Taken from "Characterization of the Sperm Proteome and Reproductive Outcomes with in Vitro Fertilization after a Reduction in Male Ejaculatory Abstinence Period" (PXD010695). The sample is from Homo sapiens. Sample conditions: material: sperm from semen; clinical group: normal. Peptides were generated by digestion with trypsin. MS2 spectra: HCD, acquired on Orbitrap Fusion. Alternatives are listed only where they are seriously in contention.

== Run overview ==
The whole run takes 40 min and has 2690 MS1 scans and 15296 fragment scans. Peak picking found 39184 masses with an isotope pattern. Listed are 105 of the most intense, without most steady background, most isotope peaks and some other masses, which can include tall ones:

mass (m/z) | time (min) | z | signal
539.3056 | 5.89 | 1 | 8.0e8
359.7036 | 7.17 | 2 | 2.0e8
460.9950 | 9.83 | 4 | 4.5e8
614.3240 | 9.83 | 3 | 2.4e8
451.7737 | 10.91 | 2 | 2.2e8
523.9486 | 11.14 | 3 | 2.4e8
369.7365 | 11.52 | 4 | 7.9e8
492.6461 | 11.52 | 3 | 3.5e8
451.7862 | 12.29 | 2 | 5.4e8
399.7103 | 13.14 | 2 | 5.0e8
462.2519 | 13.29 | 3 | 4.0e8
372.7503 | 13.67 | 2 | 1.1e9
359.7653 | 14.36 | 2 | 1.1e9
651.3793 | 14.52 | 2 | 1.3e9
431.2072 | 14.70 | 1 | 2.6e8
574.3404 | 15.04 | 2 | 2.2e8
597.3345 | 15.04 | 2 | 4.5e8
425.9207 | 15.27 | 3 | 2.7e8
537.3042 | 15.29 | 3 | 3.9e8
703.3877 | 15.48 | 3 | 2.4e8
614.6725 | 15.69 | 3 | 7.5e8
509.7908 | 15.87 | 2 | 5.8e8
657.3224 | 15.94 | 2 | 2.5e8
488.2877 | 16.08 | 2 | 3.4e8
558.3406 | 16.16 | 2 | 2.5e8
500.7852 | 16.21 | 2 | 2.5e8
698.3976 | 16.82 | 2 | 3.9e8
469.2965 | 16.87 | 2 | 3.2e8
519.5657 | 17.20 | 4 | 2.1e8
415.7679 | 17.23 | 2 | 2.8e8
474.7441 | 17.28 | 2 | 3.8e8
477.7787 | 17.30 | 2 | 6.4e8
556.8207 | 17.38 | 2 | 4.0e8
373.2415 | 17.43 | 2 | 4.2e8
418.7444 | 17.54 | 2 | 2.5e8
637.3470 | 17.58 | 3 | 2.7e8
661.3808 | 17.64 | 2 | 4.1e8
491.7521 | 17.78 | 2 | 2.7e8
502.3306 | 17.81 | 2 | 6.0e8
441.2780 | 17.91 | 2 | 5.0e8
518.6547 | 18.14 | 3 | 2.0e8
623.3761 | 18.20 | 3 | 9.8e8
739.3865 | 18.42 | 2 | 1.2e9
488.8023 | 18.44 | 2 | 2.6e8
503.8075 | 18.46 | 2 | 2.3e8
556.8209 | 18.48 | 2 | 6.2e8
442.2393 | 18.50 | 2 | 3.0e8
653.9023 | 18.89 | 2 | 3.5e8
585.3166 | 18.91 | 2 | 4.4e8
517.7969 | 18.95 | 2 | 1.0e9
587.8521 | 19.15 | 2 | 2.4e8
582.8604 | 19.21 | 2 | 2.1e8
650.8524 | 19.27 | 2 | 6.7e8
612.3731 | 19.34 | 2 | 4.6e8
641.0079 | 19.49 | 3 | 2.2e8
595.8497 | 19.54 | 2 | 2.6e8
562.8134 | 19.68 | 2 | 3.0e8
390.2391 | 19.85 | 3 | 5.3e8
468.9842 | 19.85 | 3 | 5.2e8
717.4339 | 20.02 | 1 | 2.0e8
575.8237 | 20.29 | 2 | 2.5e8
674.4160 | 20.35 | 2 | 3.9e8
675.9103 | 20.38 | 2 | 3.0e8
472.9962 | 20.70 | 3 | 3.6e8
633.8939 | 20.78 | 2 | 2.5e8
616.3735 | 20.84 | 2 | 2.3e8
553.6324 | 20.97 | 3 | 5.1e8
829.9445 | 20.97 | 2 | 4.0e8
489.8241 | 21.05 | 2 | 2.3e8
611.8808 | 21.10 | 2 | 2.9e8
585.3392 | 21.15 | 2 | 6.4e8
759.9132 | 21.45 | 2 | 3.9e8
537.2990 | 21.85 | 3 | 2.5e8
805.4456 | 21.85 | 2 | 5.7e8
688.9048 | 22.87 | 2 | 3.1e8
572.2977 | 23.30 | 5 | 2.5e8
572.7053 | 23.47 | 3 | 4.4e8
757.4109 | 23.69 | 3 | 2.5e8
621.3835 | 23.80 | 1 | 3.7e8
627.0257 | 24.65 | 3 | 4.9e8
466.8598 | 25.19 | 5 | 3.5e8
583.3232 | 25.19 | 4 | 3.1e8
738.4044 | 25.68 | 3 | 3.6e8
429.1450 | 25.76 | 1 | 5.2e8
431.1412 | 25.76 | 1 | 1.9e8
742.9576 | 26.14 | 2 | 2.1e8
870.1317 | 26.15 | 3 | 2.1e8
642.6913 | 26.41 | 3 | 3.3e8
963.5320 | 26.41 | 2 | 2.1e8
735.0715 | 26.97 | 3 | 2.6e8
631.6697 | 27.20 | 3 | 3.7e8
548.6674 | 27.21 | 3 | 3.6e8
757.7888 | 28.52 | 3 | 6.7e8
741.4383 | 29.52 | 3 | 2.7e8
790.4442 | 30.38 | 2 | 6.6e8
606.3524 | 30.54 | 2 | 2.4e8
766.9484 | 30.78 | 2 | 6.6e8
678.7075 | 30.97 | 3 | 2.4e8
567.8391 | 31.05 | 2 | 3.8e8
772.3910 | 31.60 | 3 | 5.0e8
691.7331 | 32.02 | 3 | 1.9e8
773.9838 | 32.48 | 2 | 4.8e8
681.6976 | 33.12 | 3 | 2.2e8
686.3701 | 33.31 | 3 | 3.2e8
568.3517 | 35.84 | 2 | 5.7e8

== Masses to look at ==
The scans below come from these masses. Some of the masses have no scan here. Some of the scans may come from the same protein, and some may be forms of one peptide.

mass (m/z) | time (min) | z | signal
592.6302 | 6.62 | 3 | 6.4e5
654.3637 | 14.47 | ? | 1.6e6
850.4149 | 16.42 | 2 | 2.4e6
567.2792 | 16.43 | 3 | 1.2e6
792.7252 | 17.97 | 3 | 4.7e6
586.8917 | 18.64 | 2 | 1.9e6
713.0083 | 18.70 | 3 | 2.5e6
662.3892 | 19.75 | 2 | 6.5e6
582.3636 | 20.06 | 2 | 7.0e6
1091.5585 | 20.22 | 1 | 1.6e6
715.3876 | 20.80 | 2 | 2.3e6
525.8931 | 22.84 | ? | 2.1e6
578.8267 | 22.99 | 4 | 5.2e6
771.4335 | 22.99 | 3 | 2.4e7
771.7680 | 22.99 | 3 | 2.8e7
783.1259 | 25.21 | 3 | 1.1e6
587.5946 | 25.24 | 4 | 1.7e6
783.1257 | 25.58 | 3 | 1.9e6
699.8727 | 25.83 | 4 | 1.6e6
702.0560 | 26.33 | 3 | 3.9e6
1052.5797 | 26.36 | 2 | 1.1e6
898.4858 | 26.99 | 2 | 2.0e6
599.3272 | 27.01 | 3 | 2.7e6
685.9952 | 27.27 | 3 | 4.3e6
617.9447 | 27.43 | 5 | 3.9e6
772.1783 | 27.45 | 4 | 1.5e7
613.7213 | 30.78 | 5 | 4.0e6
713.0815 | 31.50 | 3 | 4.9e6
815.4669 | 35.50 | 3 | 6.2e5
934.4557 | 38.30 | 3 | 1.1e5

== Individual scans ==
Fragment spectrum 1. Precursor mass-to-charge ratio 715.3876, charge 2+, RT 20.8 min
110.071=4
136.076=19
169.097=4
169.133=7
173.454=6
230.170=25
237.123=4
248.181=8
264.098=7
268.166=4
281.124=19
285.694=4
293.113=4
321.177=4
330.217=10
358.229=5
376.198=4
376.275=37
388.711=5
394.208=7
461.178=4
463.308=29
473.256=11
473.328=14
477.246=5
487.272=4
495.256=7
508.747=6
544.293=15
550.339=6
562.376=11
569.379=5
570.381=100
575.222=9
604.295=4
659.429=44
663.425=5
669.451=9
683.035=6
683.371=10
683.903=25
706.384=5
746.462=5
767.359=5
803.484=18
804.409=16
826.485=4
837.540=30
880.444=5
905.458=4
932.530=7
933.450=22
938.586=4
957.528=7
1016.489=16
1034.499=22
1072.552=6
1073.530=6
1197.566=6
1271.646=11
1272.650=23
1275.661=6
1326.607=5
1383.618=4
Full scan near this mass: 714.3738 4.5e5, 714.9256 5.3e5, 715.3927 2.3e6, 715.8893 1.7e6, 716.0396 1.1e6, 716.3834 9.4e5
Assignments: {"y1 +K(tmt)": 376.275, "y2 +S": 463.308, "y3 +S": 550.339, "y4 +L": 663.425, "y5 +Y": 826.485, "y6 +M": 957.528, "y7 +D": 1072.552, "b1 +(tmt)-Q": 358.229, "b2 +D": 473.256, "b3 +M": 604.295, "b4 +Y": 767.359, "b5 +L": 880.444, "precursor-H2O(2+)": 706.384, "imm Y": 136.076, "whole tag": 230.170}
Match: (tmt)-QDMYLSSK(tmt)
Reliability: 0.90
From: DmX-like protein 1 (DMXL1, Q9Y485)

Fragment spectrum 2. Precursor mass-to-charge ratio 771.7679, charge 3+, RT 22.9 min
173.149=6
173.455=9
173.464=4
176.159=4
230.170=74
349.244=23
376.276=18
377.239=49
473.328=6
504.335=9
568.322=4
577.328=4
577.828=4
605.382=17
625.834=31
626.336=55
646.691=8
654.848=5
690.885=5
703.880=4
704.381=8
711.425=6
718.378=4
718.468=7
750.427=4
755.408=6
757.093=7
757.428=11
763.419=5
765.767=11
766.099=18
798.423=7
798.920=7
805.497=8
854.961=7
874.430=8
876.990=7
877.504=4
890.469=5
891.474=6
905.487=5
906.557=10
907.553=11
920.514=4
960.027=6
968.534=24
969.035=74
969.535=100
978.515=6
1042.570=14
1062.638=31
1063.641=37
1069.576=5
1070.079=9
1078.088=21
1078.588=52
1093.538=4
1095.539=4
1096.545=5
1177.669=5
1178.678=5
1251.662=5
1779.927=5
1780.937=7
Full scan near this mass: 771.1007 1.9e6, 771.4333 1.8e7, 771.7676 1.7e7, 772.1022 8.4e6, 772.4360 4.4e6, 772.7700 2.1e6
Assignments: {"y1 +K(tmt)": 376.276, "y2 +Q": 504.335, "y3 +T": 605.382, "y4 +L": 718.468, "y5 +S": 805.497, "y8 +GVT": 1062.638, "y9 +N(deam)": 1177.669, "y14(2+)": 968.534, "b1 +(tmt)-F": 377.239, "b6(2+)": 568.322, "b7(2+) +N(deam)": 625.834, "b9(2+) +GV": 703.880, "a1": 349.244, "precursor-NH3(3+)": 765.767, "internal PSC(cam)GK(tmt)N(deam)": 874.430, "whole tag": 230.170, "b7(2+) 13C": 626.336, "b9(2+) 13C": 704.381, "precursor-NH3(3+) 13C": 766.099, "y14(2+) 13C": 969.035, "y14(2+) 13C2": 969.535, "y8 13C": 1063.641, "y9 13C": 1178.678}
Match: (tmt)-FPSC(cam)GK(tmt)N(deam)GVTSLTQK(tmt) isolated at M+1
Reliability: 0.90
From: Outer dense fiber protein 2 (ODF2, Q5BJF6)

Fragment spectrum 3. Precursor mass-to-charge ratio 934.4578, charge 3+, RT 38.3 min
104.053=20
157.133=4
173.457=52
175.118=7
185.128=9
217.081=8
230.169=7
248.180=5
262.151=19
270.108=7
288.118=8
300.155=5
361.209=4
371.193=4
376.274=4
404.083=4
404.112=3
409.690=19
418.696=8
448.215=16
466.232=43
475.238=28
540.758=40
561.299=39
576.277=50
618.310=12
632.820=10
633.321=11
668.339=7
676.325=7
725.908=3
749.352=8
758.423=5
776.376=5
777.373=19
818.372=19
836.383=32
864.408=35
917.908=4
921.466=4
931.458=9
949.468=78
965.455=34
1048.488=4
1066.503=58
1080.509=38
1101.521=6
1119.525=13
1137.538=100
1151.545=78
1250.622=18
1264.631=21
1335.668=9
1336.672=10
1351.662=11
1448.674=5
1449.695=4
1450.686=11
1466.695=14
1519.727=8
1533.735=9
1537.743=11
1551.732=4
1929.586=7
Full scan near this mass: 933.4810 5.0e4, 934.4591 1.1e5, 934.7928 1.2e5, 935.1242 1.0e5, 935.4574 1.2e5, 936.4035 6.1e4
Assignments: {"y1 +R": 175.118, "y2 +S": 262.151, "y4 +GE": 448.215, "y5 +I": 561.299, "y6 +D": 676.325, "y7 +T": 777.373, "y8 +S": 864.408, "y9 +T": 965.455, "y10 +T": 1066.503, "y11 +A": 1137.538, "y12 +I": 1250.622, "y13 +T": 1351.662, "y14 +D": 1466.695, "y15 +A": 1537.743, "b1 +(tmt)-M": 361.209, "b3 +EQ": 618.310, "b4 +M": 749.352, "b5 +S": 836.383, "b6 +L": 949.468, "b7 +M": 1080.509, "b8 +A": 1151.545, "b9 +L": 1264.631, "b10 +A": 1335.668, "b11 +D": 1450.686, "b12 +T": 1551.732, "y10-H2O": 1048.488, "y11-H2O": 1119.525, "y14-H2O": 1448.674, "y15-H2O": 1519.727, "b5-H2O": 818.372, "b6-H2O": 931.458, "b12-H2O": 1533.735, "internal AL-CO": 157.133, "internal AL": 185.128, "internal DT": 217.081, "internal ADT-H2O": 270.108, "internal ADT": 288.118, "internal LAD": 300.155, "internal ALAD": 371.193, "imm M": 104.053, "whole tag": 230.169, "b10 13C": 1336.672}
Match: (tmt)-MEQMSLMALADTIATTSTDIGESR
Reliability: 0.99
From: DmX-like protein 1 (DMXL1, Q9Y485)

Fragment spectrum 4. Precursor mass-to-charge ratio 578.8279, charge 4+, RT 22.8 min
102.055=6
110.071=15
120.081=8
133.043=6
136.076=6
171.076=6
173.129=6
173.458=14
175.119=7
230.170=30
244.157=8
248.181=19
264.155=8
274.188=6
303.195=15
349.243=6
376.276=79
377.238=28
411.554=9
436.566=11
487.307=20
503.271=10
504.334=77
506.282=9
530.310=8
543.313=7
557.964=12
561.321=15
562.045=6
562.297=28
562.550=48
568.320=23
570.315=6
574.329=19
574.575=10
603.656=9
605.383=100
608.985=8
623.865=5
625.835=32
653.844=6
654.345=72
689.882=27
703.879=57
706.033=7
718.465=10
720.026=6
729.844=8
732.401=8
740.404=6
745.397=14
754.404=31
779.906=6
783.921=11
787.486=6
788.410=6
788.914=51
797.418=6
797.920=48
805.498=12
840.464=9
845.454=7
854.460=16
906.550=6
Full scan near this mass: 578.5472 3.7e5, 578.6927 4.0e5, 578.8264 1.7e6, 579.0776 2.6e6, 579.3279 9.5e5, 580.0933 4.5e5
Assignments: {"y1 +K(tmt)": 376.276, "y2 +Q": 504.334, "y3 +T": 605.383, "y3(2+)": 303.195, "y4 +L": 718.465, "y5 +S": 805.498, "y6 +T": 906.550, "b1 +(tmt)-F": 377.238, "b3 +PS": 561.321, "b6(2+) +C(cam)GK(tmt)": 568.320, "b7(2+) +N(deam)": 625.835, "b8(2+) +G": 654.345, "b9(2+) +V": 703.879, "b10(2+) +T": 754.404, "b11(2+) +S": 797.920, "b12(2+) +L": 854.460, "y2-NH3": 487.307, "y2-NH3(2+)": 244.157, "y5-H2O": 787.486, "b3-H2O": 543.313, "b10-H2O(2+)": 745.397, "b11-H2O(2+)": 788.914, "b12-H2O(2+)": 845.454, "a1": 349.243, "precursor-H2O(4+)": 574.329, "precursor-NH3(4+)": 574.575, "internal GK(tmt)N(deam)": 530.310, "imm F": 120.081, "imm C(cam)": 133.043, "whole tag": 230.170}
Match: (tmt)-FPSC(cam)GK(tmt)N(deam)GVTSLTQK(tmt)
Reliability: 0.99
From: Outer dense fiber protein 2 (ODF2, Q5BJF6)

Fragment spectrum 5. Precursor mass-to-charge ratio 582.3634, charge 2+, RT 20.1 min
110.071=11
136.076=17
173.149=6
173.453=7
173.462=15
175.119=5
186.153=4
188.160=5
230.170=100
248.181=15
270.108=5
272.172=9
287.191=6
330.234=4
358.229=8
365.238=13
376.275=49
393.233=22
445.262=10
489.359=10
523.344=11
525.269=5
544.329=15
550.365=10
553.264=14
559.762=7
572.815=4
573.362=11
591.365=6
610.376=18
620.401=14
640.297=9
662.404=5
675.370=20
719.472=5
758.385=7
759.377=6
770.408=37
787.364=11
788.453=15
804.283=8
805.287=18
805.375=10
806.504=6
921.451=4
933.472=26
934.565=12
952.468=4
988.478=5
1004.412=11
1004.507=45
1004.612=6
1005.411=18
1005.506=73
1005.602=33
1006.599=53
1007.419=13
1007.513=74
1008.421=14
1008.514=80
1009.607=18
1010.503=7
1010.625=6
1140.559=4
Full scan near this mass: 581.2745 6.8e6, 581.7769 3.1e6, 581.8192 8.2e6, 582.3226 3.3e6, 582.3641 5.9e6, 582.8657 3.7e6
Assignments: {"y1 +K(tmt)": 376.275, "y2 +I": 489.359, "y3 +M": 620.401, "y4 +V": 719.472, "y5 +S": 806.504, "b1 +(tmt)-G": 287.191, "b2 +A": 358.229, "b3 +S": 445.262, "b4 +V": 544.329, "b5 +M": 675.370, "b6 +I": 788.453, "a2": 330.234, "precursor-H2O(2+)": 573.362, "whole tag": 230.170}
Match: (tmt)-GASVMIK(tmt)
Reliability: 0.99
From: DmX-like protein 1 (DMXL1, Q9Y485)

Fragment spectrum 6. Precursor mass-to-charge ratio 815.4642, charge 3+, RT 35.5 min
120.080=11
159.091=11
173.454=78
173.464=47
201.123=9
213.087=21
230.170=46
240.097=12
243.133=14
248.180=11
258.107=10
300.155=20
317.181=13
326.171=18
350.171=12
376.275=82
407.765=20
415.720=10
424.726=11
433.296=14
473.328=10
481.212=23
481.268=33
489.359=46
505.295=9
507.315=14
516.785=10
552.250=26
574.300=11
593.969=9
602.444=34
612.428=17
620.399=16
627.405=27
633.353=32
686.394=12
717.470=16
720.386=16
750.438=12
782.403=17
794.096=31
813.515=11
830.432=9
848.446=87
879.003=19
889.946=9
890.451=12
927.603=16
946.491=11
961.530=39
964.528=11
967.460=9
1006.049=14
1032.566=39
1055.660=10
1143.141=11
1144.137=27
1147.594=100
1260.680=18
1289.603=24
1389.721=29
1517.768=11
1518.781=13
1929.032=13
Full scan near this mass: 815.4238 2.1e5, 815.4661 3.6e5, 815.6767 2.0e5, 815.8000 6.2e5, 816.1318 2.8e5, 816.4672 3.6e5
Assignments: {"y1 +K(tmt)": 376.275, "y2 +L": 489.359, "y3 +I": 602.444, "y4 +D": 717.470, "y5(2+) +P": 407.765, "y6 +L": 927.603, "y7 +Q": 1055.660, "b2 +(tmt)-QF": 505.295, "b3 +Q": 633.353, "b4 +S": 720.386, "b5 +Q": 848.446, "b6 +L": 961.530, "b7 +A": 1032.566, "b8 +D": 1147.594, "b9 +L": 1260.680, "b10 +Q(deam)": 1389.721, "b11 +Q": 1517.768, "b5-H2O": 830.432, "internal PD": 213.087, "internal LQ(deam)": 243.133, "internal Q(deam)Q": 258.107, "internal LAD": 300.155, "internal LPD": 326.171, "imm F": 120.080, "whole tag": 230.170, "b11 13C": 1518.781}
Match: (tmt)-QFQSQLADLQ(deam)QLPDILK(tmt)
Reliability: 0.98
From: Outer dense fiber protein 2 (ODF2, Q5BJF6)

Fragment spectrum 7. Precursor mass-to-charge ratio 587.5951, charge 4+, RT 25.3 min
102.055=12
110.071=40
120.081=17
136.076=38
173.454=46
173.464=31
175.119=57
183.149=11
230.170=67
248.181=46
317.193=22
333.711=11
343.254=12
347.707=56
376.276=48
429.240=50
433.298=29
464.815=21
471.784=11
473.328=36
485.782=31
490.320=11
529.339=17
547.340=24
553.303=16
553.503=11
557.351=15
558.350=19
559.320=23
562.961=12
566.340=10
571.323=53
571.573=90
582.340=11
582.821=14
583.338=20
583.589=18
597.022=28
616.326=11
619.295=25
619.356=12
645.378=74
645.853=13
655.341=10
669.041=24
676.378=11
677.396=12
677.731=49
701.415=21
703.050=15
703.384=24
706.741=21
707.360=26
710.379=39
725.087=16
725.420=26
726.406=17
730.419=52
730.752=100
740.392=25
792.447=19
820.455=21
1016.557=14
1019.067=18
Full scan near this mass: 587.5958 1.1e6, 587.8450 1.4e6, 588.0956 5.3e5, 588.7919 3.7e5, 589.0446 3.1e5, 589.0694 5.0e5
Assignments: {"y1 +R": 175.119, "y3 +AA": 317.193, "y5 +IE": 559.320, "y9(2+)": 645.853, "y10(2+) +E": 710.379, "y13(3+) +LK(tmt)D": 669.041, "b1 +(tmt)-I": 343.254, "b4(2+) +LK(tmt)D": 464.815, "b5(2+) +E": 529.339, "b9(3+)": 597.022, "b11(3+) +IE": 677.731, "b12(3+) +A": 701.415, "b13(3+) +A": 725.087, "precursor-NH3(4+)": 583.338, "imm E": 102.055, "whole tag": 230.170, "precursor-NH3(4+) 13C": 583.589, "b13(3+) 13C": 725.420}
Match: (tmt)-ILK(tmt)DEMNK(tmt)EIEAAR
Reliability: 0.98
From: Outer dense fiber protein 2 (ODF2, Q5BJF6)

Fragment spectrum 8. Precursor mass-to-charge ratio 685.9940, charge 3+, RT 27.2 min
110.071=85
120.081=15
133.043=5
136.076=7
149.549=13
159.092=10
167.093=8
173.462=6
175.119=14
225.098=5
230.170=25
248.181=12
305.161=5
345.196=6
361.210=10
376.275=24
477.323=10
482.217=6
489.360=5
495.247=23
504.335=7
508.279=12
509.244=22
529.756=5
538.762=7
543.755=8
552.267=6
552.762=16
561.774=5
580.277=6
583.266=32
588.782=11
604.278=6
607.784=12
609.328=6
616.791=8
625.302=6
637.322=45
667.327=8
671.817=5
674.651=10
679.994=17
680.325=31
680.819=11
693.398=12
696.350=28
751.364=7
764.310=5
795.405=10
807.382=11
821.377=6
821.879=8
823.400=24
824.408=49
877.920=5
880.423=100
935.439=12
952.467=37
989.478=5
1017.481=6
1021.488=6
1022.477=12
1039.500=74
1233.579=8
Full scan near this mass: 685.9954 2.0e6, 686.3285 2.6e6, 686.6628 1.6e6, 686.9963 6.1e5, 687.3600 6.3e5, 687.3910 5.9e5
Assignments: {"y1 +R": 175.119, "y3 +C(cam)F": 482.217, "y4 +T": 583.266, "y5 +I": 696.350, "y6 +Q": 824.408, "y7 +Q": 952.467, "y8 +S": 1039.500, "y9(2+) +H": 588.782, "y10 +G": 1233.579, "b1 +(tmt)-M": 361.210, "b2 +F": 508.279, "b3 +E": 637.322, "b4 +W": 823.400, "b5 +G": 880.423, "b6 +H": 1017.481, "b6(2+)": 509.244, "b7(2+) +S": 552.762, "b8(2+) +Q": 616.791, "b9(2+) +Q": 680.819, "y2-NH3": 305.161, "y6-NH3": 807.382, "y7-NH3": 935.439, "y8-H2O": 1021.488, "y8-NH3": 1022.477, "b7-H2O(2+)": 543.755, "b8-H2O(2+)": 607.784, "b9-H2O(2+)": 671.817, "a3": 609.328, "a4": 795.405, "precursor-H2O(3+)": 679.994, "precursor-NH3(3+)": 680.325, "internal HS": 225.098, "imm H": 110.071, "imm F": 120.081, "imm C(cam)": 133.043, "imm W": 159.092, "whole tag": 230.170}
Match: (tmt)-MFEWGHSQQITC(cam)FR
Reliability: 0.99
From: DmX-like protein 1 (DMXL1, Q9Y485)

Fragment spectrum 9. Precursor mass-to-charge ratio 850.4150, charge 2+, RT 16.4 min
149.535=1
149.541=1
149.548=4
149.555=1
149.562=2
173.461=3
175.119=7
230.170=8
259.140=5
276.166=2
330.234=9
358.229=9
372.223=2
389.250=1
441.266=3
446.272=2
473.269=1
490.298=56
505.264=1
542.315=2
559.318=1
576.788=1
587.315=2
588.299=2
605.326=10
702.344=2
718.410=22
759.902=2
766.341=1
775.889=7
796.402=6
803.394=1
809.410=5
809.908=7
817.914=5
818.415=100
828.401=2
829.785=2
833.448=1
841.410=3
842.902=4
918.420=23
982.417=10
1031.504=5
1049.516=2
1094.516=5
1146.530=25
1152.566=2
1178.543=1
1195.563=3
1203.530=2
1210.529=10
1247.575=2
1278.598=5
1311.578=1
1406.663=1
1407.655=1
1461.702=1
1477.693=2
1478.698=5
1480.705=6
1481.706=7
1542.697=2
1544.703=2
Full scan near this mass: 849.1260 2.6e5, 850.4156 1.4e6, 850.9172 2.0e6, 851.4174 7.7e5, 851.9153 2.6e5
Assignments: {"y1 +R": 175.119, "y2 +T": 276.166, "y3 +L": 389.250, "y4 +T": 490.298, "y5 +N(deam)": 605.326, "y6 +I": 718.410, "y9 +C(cam)TD": 1094.516, "y10 +T": 1195.563, "b1 +(tmt)-Q": 358.229, "b2 +M(ox)": 505.264, "b4 +TC(cam)": 766.341, "b6 +TD": 982.417, "b8 +IN(deam)": 1210.529, "b9 +T": 1311.578, "y2-NH3": 259.140, "y3-NH3": 372.223, "y4-NH3": 473.269, "y5-H2O": 587.315, "y10-NH3": 1178.543, "y11-CH4SO": 1278.598, "b2-CH4SO": 441.266, "b3-CH4SO": 542.315, "b3-H2O": 588.299, "b4-CH4SO": 702.344, "b5-CH4SO": 803.394, "b6-CH4SO": 918.420, "b7-CH4SO": 1031.504, "b8-CH4SO": 1146.530, "b9-CH4SO": 1247.575, "b10-H2O": 1406.663, "b11-CH4SO": 1461.702, "a1": 330.234, "precursor-CH4SO(2+)": 818.415, "precursor-H2O(2+)": 841.410, "whole tag": 230.170, "b10-H2O 13C": 1407.655}
Match: (tmt)-QM(ox)TC(cam)TDIN(deam)TLTR
Reliability: 0.99
From: Outer dense fiber protein 2 (ODF2, Q5BJF6)

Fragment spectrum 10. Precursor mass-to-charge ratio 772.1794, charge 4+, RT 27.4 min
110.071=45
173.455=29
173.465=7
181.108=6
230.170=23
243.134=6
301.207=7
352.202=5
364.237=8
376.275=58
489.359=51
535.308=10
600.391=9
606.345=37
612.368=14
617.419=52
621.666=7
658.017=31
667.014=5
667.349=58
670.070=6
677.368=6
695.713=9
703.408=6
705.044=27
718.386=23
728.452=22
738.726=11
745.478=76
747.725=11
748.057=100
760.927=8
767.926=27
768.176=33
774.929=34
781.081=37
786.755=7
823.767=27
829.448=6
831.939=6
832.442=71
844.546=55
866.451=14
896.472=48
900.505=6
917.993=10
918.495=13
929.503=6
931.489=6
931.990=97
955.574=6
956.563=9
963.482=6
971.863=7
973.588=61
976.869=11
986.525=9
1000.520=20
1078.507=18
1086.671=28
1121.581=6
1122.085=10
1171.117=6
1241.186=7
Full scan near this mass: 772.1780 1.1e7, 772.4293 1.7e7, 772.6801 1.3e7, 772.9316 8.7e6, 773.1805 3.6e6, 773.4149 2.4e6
Assignments: {"y1 +K(tmt)": 376.275, "y2 +L": 489.359, "y3 +Q": 617.419, "y4 +Q": 745.478, "y5 +V": 844.546, "y6 +E": 973.588, "y7 +L": 1086.671, "y8(2+) +H": 612.368, "y13(3+)": 670.070, "b1 +(tmt)-A": 301.207, "b3 +SF": 535.308, "b4 +A": 606.345, "b7 +PME": 963.482, "b8 +D": 1078.507, "b9(2+) +K(tmt)": 718.386, "b10(2+) +L": 774.929, "b11(2+) +N(deam)": 832.442, "b12(2+) +Q": 896.472, "b13(2+) +A": 931.990, "b14(2+) +H": 1000.520, "b14(3+)": 667.349, "b15(3+) +L": 705.044, "b16(2+) +E": 1121.581, "b16(3+)": 748.057, "b17(2+) +V": 1171.117, "b17(3+)": 781.081, "b18(3+) +Q": 823.767, "b19(3+) +Q": 866.451, "y3-NH3": 600.391, "y4-NH3": 728.452, "y6-H2O": 955.574, "y6-NH3": 956.563, "precursor-NH3(4+)": 767.926, "internal LE": 243.134, "imm H": 110.071, "whole tag": 230.170, "precursor-NH3(4+) 13C": 768.176, "b16(2+) 13C": 1122.085}
Match: (tmt)-ASFAPMEDK(tmt)LN(deam)QAHLEVQQLK(tmt)
Reliability: 0.95
From: Outer dense fiber protein 2 (ODF2, Q5BJF6)

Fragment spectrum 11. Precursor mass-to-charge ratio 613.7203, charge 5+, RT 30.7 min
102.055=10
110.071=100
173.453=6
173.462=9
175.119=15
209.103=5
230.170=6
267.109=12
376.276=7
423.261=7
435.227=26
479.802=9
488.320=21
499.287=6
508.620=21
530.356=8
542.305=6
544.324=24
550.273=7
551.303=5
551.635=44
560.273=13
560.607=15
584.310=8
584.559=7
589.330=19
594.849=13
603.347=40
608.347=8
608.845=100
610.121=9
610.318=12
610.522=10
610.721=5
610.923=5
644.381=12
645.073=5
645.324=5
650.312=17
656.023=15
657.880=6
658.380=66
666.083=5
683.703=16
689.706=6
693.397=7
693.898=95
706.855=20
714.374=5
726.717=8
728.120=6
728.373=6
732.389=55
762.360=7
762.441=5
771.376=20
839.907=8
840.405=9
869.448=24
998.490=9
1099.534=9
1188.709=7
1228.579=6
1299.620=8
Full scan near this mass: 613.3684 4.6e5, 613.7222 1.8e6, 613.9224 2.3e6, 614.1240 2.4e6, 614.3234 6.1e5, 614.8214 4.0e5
Assignments: {"y1 +R": 175.119, "y4 +TVL": 488.320, "y5 +N(deam)": 603.347, "y6 +E": 732.389, "y7 +H": 869.448, "y7(2+)": 435.227, "y8 +E": 998.490, "y9 +T": 1099.534, "y9(2+)": 550.273, "y10 +E": 1228.579, "y11 +A": 1299.620, "y11(2+)": 650.312, "y12(2+) +L": 706.855, "y13(2+) +E": 771.376, "y14(2+) +H": 839.907, "y14(3+)": 560.273, "b3(2+) +(tmt)-K(tmt)EE": 423.261, "b4(2+) +L": 479.802, "b5(2+) +E": 544.324, "b6(2+) +E": 608.845, "b7(2+) +V": 658.380, "b8(2+) +A": 693.898, "b9(3+) +H": 508.620, "b10(3+) +E": 551.635, "b11(3+) +L": 589.330, "b13(3+) +AE": 656.023, "b14(3+) +T": 689.706, "y6-H2O": 714.374, "precursor-H2O(5+)": 610.121, "precursor-NH3(5+)": 610.318, "internal AH": 209.103, "internal HE": 267.109, "imm E": 102.055, "imm H": 110.071, "whole tag": 230.170, "y14(3+) 13C": 560.607, "precursor-NH3(5+) 13C": 610.522, "precursor-NH3(5+) 13C2": 610.721, "precursor-NH3(5+) 13C3": 610.923, "y14(2+) 13C": 840.405}
Match: (tmt)-K(tmt)EELEEVAHELAETEHEN(deam)TVLR
Reliability: 0.99
From: Outer dense fiber protein 2 (ODF2, Q5BJF6)

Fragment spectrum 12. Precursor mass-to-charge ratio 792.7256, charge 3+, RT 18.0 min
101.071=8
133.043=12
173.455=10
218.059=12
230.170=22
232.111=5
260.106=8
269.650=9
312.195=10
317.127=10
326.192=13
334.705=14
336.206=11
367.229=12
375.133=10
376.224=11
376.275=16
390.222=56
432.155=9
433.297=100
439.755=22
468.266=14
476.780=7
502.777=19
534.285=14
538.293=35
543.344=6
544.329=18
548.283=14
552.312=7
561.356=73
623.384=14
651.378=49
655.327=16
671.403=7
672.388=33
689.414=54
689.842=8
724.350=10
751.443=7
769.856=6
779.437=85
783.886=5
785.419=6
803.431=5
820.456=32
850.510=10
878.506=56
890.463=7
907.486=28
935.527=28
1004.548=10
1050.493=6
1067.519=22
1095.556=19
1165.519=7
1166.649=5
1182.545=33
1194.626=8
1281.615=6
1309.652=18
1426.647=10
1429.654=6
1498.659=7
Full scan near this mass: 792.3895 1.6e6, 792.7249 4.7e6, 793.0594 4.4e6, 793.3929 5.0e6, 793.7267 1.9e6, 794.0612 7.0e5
Assignments: {"y1 +K(tmt)": 376.275, "y2 +G": 433.297, "y3 +Q": 561.356, "y4 +Q": 689.414, "y5 +M": 820.456, "y6 +S": 907.486, "y7 +C(cam)": 1067.519, "y8 +D": 1182.545, "y9 +V": 1281.615, "y11 +GC(cam)": 1498.659, "b1 +(tmt)-H": 367.229, "b3 +GN": 538.293, "b3(2+)": 269.650, "b4 +I": 651.378, "b4(2+)": 326.192, "b5 +Q": 779.437, "b5(2+)": 390.222, "b6 +V": 878.506, "b6(2+)": 439.755, "b7 +G": 935.527, "b7(2+)": 468.266, "b8 +C(cam)": 1095.556, "b8(2+)": 548.283, "b9 +V": 1194.626, "b10 +D": 1309.652, "b10(2+)": 655.327, "y3-H2O": 543.344, "y3-NH3": 544.329, "y4-H2O": 671.403, "y4-NH3": 672.388, "y5-NH3": 803.431, "y6-NH3": 890.463, "y7-NH3": 1050.493, "y8-NH3": 1165.519, "b12-H2O(2+)": 769.856, "a4": 623.384, "a5": 751.443, "a6": 850.510, "internal GC(cam)": 218.059, "internal C(cam)V-CO": 232.111, "internal C(cam)V": 260.106, "internal VGC(cam)": 317.127, "internal C(cam)VD": 375.133, "internal GC(cam)VD": 432.155, "imm Q": 101.071, "imm C(cam)": 133.043, "whole tag": 230.170}
Match: (tmt)-HGNIQVGC(cam)VDC(cam)SMQQGK(tmt)
Reliability: 0.99
From: DmX-like protein 1 (DMXL1, Q9Y485)

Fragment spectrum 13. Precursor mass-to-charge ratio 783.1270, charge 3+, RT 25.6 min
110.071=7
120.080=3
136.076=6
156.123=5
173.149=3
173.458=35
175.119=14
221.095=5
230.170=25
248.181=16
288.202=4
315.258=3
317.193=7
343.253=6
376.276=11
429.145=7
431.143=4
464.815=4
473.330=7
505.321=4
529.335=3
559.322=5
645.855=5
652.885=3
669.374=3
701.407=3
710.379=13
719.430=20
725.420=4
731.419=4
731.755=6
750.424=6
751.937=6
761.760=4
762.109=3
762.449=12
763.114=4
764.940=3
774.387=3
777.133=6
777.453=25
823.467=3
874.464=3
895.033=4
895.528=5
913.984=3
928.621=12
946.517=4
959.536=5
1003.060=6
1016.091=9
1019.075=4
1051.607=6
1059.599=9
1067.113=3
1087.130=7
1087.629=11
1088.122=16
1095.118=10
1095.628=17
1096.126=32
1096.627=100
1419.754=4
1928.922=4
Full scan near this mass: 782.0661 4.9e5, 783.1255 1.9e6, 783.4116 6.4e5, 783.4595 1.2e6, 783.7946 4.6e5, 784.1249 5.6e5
Same neutral mass as scan 7, in a different charge state and at about the same time. The peaks in common include scan 7's b1, b4(2+), b5(2+), y1, y3, y5, y9(2+) and y10(2+).
Assignments: {"y1 +R": 175.119, "y3 +AA": 317.193, "y5 +IE": 559.322, "y9(2+)": 645.855, "y10 +E": 1419.754, "y10(2+)": 710.379, "y12(2+) +K(tmt)D": 946.517, "y13(2+) +L": 1003.060, "b1 +(tmt)-I": 343.253, "b4 +LK(tmt)D": 928.621, "b4(2+)": 464.815, "b5(2+) +E": 529.335, "b9(2+)": 895.033, "b11(2+) +IE": 1016.091, "b12(2+) +A": 1051.607, "b13(2+) +A": 1087.130, "a1": 315.258, "precursor-NH3(3+)": 777.453, "whole tag": 230.170, "b9(2+) 13C": 895.528, "b13(2+) 13C": 1087.629, "b13(2+) 13C2": 1088.122}
Match: (tmt)-ILK(tmt)DEMNK(tmt)EIEAAR
Reliability: 0.99
From: Outer dense fiber protein 2 (ODF2, Q5BJF6)

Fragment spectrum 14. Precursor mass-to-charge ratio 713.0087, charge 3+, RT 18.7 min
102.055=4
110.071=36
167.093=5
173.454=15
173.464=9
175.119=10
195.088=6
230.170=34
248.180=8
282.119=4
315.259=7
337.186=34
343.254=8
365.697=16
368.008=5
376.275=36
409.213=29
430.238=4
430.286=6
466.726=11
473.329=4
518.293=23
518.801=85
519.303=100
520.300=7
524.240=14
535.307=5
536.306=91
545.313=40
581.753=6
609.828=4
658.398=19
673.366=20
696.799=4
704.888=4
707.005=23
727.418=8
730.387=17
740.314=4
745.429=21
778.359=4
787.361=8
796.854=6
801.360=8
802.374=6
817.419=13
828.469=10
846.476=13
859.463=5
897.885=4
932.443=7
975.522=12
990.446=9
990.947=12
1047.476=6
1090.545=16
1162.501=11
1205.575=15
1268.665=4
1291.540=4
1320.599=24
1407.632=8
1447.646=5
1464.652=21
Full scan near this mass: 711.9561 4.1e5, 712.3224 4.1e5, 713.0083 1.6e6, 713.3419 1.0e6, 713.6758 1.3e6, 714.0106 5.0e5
Assignments: {"y1 +K(tmt)": 376.275, "y2 +C(cam)": 536.306, "y3 +H": 673.366, "y3(2+)": 337.186, "y4 +G": 730.387, "y4(2+)": 365.697, "y5 +S": 817.419, "y5(2+)": 409.213, "y6 +D": 932.443, "y6(2+)": 466.726, "y7 +D": 1047.476, "y7(2+)": 524.240, "y8 +D": 1162.501, "y8(2+)": 581.753, "y9 +E": 1291.540, "y10(2+) +T": 696.799, "y11(2+) +S": 740.314, "y12(2+) +L": 796.854, "y14(2+) +SD": 897.885, "b1 +(tmt)-L": 343.254, "b2 +S": 430.286, "b3 +D": 545.313, "b4 +L": 658.398, "b5 +S": 745.429, "b6 +T": 846.476, "b7 +E": 975.522, "b8 +D": 1090.545, "b9 +D": 1205.575, "b10 +D": 1320.599, "b11 +S": 1407.632, "b12 +G": 1464.652, "b13(2+) +H": 801.360, "y2-H2O": 518.293, "b5-H2O": 727.418, "b6-H2O": 828.469, "a1": 315.259, "precursor-H2O(3+)": 707.005, "internal GH-CO": 167.093, "internal GH": 195.088, "internal SGH": 282.119, "imm E": 102.055, "imm H": 110.071, "whole tag": 230.170}
Match: (tmt)-LSDLSTEDDDSGHC(cam)K(tmt)
Reliability: 0.99
From: Outer dense fiber protein 2 (ODF2, Q5BJF6)

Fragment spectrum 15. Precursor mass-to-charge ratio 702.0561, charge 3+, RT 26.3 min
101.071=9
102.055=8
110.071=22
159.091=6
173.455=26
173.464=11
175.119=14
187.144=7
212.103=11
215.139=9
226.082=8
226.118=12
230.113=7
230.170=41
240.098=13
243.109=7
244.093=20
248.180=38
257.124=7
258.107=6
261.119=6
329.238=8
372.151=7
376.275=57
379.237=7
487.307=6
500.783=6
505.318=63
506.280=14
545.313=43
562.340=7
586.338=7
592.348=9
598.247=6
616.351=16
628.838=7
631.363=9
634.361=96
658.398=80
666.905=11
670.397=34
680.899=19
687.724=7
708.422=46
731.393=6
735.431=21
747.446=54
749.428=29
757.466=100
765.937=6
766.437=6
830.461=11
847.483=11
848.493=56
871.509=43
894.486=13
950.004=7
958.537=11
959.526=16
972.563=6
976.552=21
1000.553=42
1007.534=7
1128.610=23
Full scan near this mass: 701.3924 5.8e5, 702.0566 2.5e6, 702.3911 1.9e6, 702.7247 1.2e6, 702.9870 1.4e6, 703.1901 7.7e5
Assignments: {"y1 +K(tmt)": 376.275, "y2 +E": 505.318, "y3 +E": 634.361, "y4 +L": 747.446, "y5 +T": 848.493, "y6 +Q": 976.552, "b1 +(tmt)-V": 329.238, "b3 +TD": 545.313, "b4 +L": 658.398, "b5 +V": 757.466, "b6 +N": 871.509, "b7 +Q(deam)": 1000.553, "b8 +Q": 1128.610, "y2-H2O": 487.307, "y3-H2O": 616.351, "y6-H2O": 958.537, "y6-NH3": 959.526, "a7": 972.563, "internal TL-CO": 187.144, "internal QT-H2O": 212.103, "internal TL": 215.139, "internal QT": 230.113, "internal NQ(deam)": 244.093, "internal QQ": 257.124, "internal Q(deam)Q": 258.107, "internal NQ(deam)Q": 372.151, "imm Q": 101.071, "imm E": 102.055, "whole tag": 230.170}
Match: (tmt)-VTDLVNQ(deam)QQTLEEK(tmt)
Reliability: 0.95
From: Outer dense fiber protein 2 (ODF2, Q5BJF6)

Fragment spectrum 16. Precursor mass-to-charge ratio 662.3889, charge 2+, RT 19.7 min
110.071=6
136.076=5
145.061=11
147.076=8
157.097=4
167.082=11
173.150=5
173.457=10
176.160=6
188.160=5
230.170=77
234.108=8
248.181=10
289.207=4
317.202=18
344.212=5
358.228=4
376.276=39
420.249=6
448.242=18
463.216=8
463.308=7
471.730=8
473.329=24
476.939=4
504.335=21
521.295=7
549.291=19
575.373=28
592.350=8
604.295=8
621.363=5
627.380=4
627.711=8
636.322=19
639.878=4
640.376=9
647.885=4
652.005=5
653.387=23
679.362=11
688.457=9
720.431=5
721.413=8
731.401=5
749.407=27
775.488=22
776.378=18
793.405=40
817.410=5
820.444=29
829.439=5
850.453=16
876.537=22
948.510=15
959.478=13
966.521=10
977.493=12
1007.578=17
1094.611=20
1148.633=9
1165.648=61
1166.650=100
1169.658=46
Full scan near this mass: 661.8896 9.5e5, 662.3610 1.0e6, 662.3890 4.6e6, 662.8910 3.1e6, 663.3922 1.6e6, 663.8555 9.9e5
Assignments: {"y1 +K(tmt)": 376.276, "y2 +Q": 504.335, "y3 +A": 575.373, "y4 +L": 688.457, "y5 +S": 775.488, "y6 +T": 876.537, "y7 +M": 1007.578, "b1 +(tmt)-S": 317.202, "b2 +M": 448.242, "b3 +T": 549.291, "b4 +S": 636.322, "b5 +L": 749.407, "b6 +A": 820.444, "b7 +Q": 948.510, "b5-H2O": 731.401, "a1": 289.207, "a2": 420.249, "a3": 521.295, "a5": 721.413, "precursor-H2O(2+)": 653.387, "whole tag": 230.170}
Match: (tmt)-SMTSLAQK(tmt)
Reliability: 0.99
From: DmX-like protein 1 (DMXL1, Q9Y485)

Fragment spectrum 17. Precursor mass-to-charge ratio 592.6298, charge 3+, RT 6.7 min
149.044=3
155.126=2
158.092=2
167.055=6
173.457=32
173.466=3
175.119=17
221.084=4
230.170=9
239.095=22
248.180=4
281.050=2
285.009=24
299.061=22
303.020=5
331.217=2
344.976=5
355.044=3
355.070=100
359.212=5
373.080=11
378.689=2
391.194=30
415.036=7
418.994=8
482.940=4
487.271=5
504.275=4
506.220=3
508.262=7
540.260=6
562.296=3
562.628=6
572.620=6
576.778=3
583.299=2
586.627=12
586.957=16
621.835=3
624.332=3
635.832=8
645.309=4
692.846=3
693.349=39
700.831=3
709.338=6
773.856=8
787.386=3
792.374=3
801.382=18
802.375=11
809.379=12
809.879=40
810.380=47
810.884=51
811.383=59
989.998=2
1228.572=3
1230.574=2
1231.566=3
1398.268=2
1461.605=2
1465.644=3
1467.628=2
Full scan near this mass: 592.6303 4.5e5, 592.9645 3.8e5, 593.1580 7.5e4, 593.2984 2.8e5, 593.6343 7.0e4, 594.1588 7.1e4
Assignments: {"y1 +R": 175.119, "y3 +SE": 391.194, "y4 +D": 506.220, "y7(2+) +C(cam)K(tmt)E": 576.778, "y8(2+) +H": 645.309, "y9(2+) +Q": 709.338, "b1 +(tmt)-E": 359.212, "b2 +Q": 487.271, "b3 +H": 624.332, "b6(2+) +C(cam)K(tmt)E": 635.832, "b7(2+) +D": 693.349, "b9(2+) +SE": 801.382, "y1-NH3": 158.092, "y9-NH3(2+)": 700.831, "b9-H2O(2+)": 792.374, "a1": 331.217, "precursor-H2O(3+)": 586.627, "precursor-NH3(3+)": 586.957, "whole tag": 230.170}
Match: (tmt)-EQHC(cam)K(tmt)EDSER
Reliability: 0.99
From: Outer dense fiber protein 2 (ODF2, Q5BJF6)

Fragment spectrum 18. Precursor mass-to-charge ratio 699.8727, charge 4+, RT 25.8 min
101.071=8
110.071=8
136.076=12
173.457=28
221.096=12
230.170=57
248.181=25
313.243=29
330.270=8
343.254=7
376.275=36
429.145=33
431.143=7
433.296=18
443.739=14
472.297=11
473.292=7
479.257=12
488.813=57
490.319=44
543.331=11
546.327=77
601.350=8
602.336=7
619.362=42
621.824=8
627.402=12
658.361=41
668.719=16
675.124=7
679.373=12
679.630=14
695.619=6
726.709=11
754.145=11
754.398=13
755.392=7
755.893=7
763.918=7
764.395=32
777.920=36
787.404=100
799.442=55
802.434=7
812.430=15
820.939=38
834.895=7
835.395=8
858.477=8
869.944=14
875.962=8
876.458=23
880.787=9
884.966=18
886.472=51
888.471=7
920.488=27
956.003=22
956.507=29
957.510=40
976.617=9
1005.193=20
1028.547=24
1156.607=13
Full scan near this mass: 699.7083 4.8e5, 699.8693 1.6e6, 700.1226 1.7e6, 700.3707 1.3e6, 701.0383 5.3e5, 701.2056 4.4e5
Assignments: {"y1 +K(tmt)": 376.275, "y2 +N": 490.319, "y3 +E": 619.362, "y4 +K(tmt)": 976.617, "y4(2+)": 488.813, "y5(2+) +D": 546.327, "y6(2+) +C(triox)": 621.824, "y8(2+) +ER": 764.395, "y9(2+) +L": 820.939, "y10(2+) +Q": 884.966, "y11(2+) +A": 920.488, "y12(2+) +A": 956.003, "b1 +(tmt)-L": 343.254, "b2 +E": 472.297, "b3 +A": 543.331, "b4 +D": 658.361, "b5 +E": 787.404, "b6 +V": 886.472, "b7 +A": 957.510, "b8 +A": 1028.547, "b9 +Q": 1156.607, "b12(2+) +LER": 777.920, "b15(3+) +C(triox)DK(tmt)": 726.709, "y2-NH3": 473.292, "y3-H2O": 601.350, "y3-NH3": 602.336, "y8-H2O(2+)": 755.392, "y9-NH3(2+)": 812.430, "y10-H2O(2+)": 875.962, "y10-NH3(2+)": 876.458, "a6": 858.477, "precursor-NH3(4+)": 695.619, "imm Q": 101.071, "whole tag": 230.170, "y8-H2O(2+) 13C": 755.893, "y12(2+) 13C": 956.507}
Match: (tmt)-LEADEVAAQLERC(triox)DK(tmt)ENK(tmt)
Reliability: 0.90
From: Outer dense fiber protein 2 (ODF2, Q5BJF6)

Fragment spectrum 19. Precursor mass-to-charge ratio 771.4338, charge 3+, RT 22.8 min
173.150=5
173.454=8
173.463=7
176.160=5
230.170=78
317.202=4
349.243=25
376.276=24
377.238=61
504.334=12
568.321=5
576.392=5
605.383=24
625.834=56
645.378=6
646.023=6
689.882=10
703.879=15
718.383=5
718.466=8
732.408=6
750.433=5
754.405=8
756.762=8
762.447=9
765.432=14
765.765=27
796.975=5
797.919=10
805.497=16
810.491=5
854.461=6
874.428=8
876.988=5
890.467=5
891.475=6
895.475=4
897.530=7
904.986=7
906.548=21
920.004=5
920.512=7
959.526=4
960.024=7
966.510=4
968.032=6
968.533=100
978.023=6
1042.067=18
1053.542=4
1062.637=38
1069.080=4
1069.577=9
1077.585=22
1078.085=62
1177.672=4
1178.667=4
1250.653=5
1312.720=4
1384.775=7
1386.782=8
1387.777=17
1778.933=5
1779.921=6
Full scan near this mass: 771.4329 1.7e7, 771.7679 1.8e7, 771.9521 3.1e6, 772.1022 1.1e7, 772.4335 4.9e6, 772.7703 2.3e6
The same neutral mass as scan 4, in a different charge state and at about the same time. The peaks in common include that scan's b11(2+), b12(2+), y1, y2, y3, y4, y5 and y6.
Assignments: {"y1 +K(tmt)": 376.276, "y2 +Q": 504.334, "y3 +T": 605.383, "y4 +L": 718.466, "y5 +S": 805.497, "y6 +T": 906.548, "y8 +GV": 1062.637, "y9 +N(deam)": 1177.672, "y13(2+)": 920.004, "y14(2+) +P": 968.533, "y14(3+)": 646.023, "b1 +(tmt)-F": 377.238, "b6(2+)": 568.321, "b7 +N(deam)": 1250.653, "b7(2+)": 625.834, "b9(2+) +GV": 703.879, "b10(2+) +T": 754.405, "b11(2+) +S": 797.919, "b12(2+) +L": 854.461, "b13(2+) +T": 904.986, "y14-H2O(2+)": 959.526, "a1": 349.243, "precursor-H2O(3+)": 765.432, "precursor-NH3(3+)": 765.765, "internal PSC(cam)GK(tmt)N(deam)": 874.428, "whole tag": 230.170, "y13(2+) 13C": 920.512, "y14-H2O(2+) 13C": 960.024, "y9 13C": 1178.667}
Match: (tmt)-FPSC(cam)GK(tmt)N(deam)GVTSLTQK(tmt)
Reliability: 0.99
From: Outer dense fiber protein 2 (ODF2, Q5BJF6)

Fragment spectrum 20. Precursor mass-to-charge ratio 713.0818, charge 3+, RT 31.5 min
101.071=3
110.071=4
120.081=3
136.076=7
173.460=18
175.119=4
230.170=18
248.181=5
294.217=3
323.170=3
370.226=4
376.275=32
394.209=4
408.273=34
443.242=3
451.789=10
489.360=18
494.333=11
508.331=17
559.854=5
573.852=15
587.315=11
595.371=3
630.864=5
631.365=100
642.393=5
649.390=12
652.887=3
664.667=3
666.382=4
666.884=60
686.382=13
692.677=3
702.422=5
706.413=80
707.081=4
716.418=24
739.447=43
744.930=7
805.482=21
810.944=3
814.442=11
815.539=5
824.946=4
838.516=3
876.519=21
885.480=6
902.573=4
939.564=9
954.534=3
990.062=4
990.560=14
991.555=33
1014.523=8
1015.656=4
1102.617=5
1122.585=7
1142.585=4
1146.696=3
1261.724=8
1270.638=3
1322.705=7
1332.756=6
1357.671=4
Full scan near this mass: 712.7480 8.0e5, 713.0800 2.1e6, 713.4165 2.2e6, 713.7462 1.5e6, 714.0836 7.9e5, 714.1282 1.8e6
Assignments: {"y1 +K(tmt)": 376.275, "y2 +L": 489.360, "y3 +C(cam)": 649.390, "y4 +G": 706.413, "y5 +V": 805.482, "y6 +A": 876.519, "y8 +MN(deam)": 1122.585, "y10 +SL": 1322.705, "b1(2+) +(tmt)-K(tmt)": 294.217, "b3 +ID": 815.539, "b3(2+)": 408.273, "b4 +S": 902.573, "b4(2+)": 451.789, "b5 +L": 1015.656, "b5(2+)": 508.331, "b6 +M": 1146.696, "b6(2+)": 573.852, "b7 +N(deam)": 1261.724, "b7(2+)": 631.365, "b8 +A": 1332.756, "b8(2+)": 666.884, "b9(2+) +V": 716.418, "b10(2+) +G": 744.930, "b11(2+) +C(cam)": 824.946, "precursor-H2O(3+)": 707.081, "whole tag": 230.170}
Match: (tmt)-K(tmt)IDSLMN(deam)AVGC(cam)LK(tmt)
Reliability: 0.99
From: Outer dense fiber protein 2 (ODF2, Q5BJF6)

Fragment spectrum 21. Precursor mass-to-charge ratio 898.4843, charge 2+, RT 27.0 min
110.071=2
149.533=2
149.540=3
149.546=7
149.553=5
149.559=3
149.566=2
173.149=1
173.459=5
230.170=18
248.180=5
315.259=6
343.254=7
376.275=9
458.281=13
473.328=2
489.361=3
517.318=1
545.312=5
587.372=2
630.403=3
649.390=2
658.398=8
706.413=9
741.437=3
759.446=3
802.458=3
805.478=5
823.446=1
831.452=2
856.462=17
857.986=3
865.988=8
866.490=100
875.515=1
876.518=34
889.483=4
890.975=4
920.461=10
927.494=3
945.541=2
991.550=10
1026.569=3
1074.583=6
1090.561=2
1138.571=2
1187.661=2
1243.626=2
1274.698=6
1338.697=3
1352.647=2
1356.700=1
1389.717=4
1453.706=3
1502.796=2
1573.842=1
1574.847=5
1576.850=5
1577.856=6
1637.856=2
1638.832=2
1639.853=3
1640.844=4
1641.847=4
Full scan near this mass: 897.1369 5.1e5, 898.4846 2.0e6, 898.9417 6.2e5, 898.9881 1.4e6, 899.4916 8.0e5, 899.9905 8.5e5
Compared with scan 20, this peptide measures about 341.27 Da lighter. Recurring here: scan 20's y1, y2, y3, y4, y5 and y6. Shifted by that mass: that scan's b7 to 920.461 (b6 here).
Assignments: {"y1 +K(tmt)": 376.275, "y2 +L": 489.361, "y3 +C(cam)": 649.390, "y4 +G": 706.413, "y5 +V": 805.478, "y6 +A": 876.518, "y7 +N(deam)": 991.550, "y8 +M(ox)": 1138.571, "y10 +SL": 1338.697, "b1 +(tmt)-I": 343.254, "b2 +D": 458.281, "b3 +S": 545.312, "b4 +L": 658.398, "b6 +M(ox)N(deam)": 920.461, "b8 +AV": 1090.561, "y8-CH4SO": 1074.583, "y9-CH4SO": 1187.661, "y10-CH4SO": 1274.698, "y11-CH4SO": 1389.717, "b5-CH4SO": 741.437, "b6-CH4SO": 856.462, "b7-CH4SO": 927.494, "b8-CH4SO": 1026.569, "b10-CH4SO": 1243.626, "b11-CH4SO": 1356.700, "a1": 315.259, "a3": 517.318, "a4": 630.403, "precursor-CH4SO(2+)": 866.490, "precursor-H2O(2+)": 889.483, "whole tag": 230.170}
Match: (tmt)-IDSLM(ox)N(deam)AVGC(cam)LK(tmt)
Reliability: 0.99
From: Outer dense fiber protein 2 (ODF2, Q5BJF6)

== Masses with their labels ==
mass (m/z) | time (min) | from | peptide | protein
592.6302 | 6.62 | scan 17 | (tmt)-EQHC(cam)K(tmt)EDSER | ODF2
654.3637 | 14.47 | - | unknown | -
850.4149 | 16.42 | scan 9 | (tmt)-QM(ox)TC(cam)TDIN(deam)TLTR | ODF2
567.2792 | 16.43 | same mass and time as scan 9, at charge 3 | (tmt)-QM(ox)TC(cam)TDIN(deam)TLTR | ODF2
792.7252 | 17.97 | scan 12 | (tmt)-HGNIQVGC(cam)VDC(cam)SMQQGK(tmt) | DMXL1
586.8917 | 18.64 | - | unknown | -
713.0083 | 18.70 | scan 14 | (tmt)-LSDLSTEDDDSGHC(cam)K(tmt) | ODF2
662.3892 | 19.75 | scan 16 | (tmt)-SMTSLAQK(tmt) | DMXL1
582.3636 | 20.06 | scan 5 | (tmt)-GASVMIK(tmt) | DMXL1
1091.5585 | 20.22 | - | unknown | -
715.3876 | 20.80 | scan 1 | (tmt)-QDMYLSSK(tmt) | DMXL1
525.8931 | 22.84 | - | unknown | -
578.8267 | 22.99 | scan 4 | (tmt)-FPSC(cam)GK(tmt)N(deam)GVTSLTQK(tmt) | ODF2
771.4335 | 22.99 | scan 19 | (tmt)-FPSC(cam)GK(tmt)N(deam)GVTSLTQK(tmt) | ODF2
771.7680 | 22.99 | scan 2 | (tmt)-FPSC(cam)GK(tmt)N(deam)GVTSLTQK(tmt) isolated at M+1 | ODF2
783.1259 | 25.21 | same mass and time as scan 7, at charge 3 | (tmt)-ILK(tmt)DEMNK(tmt)EIEAAR | ODF2
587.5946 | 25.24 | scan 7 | (tmt)-ILK(tmt)DEMNK(tmt)EIEAAR | ODF2
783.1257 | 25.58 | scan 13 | (tmt)-ILK(tmt)DEMNK(tmt)EIEAAR | ODF2
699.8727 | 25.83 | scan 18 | (tmt)-LEADEVAAQLERC(triox)DK(tmt)ENK(tmt) | ODF2
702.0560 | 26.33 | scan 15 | (tmt)-VTDLVNQ(deam)QQTLEEK(tmt) | ODF2
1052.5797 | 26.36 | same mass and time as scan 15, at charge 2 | (tmt)-VTDLVNQ(deam)QQTLEEK(tmt) | ODF2
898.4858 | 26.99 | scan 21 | (tmt)-IDSLM(ox)N(deam)AVGC(cam)LK(tmt) | ODF2
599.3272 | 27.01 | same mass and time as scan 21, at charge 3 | (tmt)-IDSLM(ox)N(deam)AVGC(cam)LK(tmt) | ODF2
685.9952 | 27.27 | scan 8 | (tmt)-MFEWGHSQQITC(cam)FR | DMXL1
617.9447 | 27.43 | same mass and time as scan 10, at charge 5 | (tmt)-ASFAPMEDK(tmt)LN(deam)QAHLEVQQLK(tmt) | ODF2
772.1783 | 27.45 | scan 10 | (tmt)-ASFAPMEDK(tmt)LN(deam)QAHLEVQQLK(tmt) | ODF2
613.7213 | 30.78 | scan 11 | (tmt)-K(tmt)EELEEVAHELAETEHEN(deam)TVLR | ODF2
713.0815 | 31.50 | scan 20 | (tmt)-K(tmt)IDSLMN(deam)AVGC(cam)LK(tmt) | ODF2
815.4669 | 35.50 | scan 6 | (tmt)-QFQSQLADLQ(deam)QLPDILK(tmt) | ODF2
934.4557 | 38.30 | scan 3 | (tmt)-MEQMSLMALADTIATTSTDIGESR | DMXL1

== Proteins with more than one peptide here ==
- Scans 1, 3, 5, 8, 12 and 16: 6 peptides of DmX-like protein 1 (DMXL1, Q9Y485). These scans cover residues 55-71, 1122-1129, 1285-1292, 1504-1527, 2735-2741 and 2770-2783 of its 3027 residues.
- Scans 2, 4, 6, 7, 9, 10, 11, 13, 14, 15, 17, 18, 19, 20 and 21: 12 peptides of Outer dense fiber protein 2 (ODF2, Q5BJF6). These scans cover residues 12-26, 105-119, 126-138, 159-180, 240-251, 276-285, 469-482, 513-533, 555-586 and 588-604 of its 829 residues.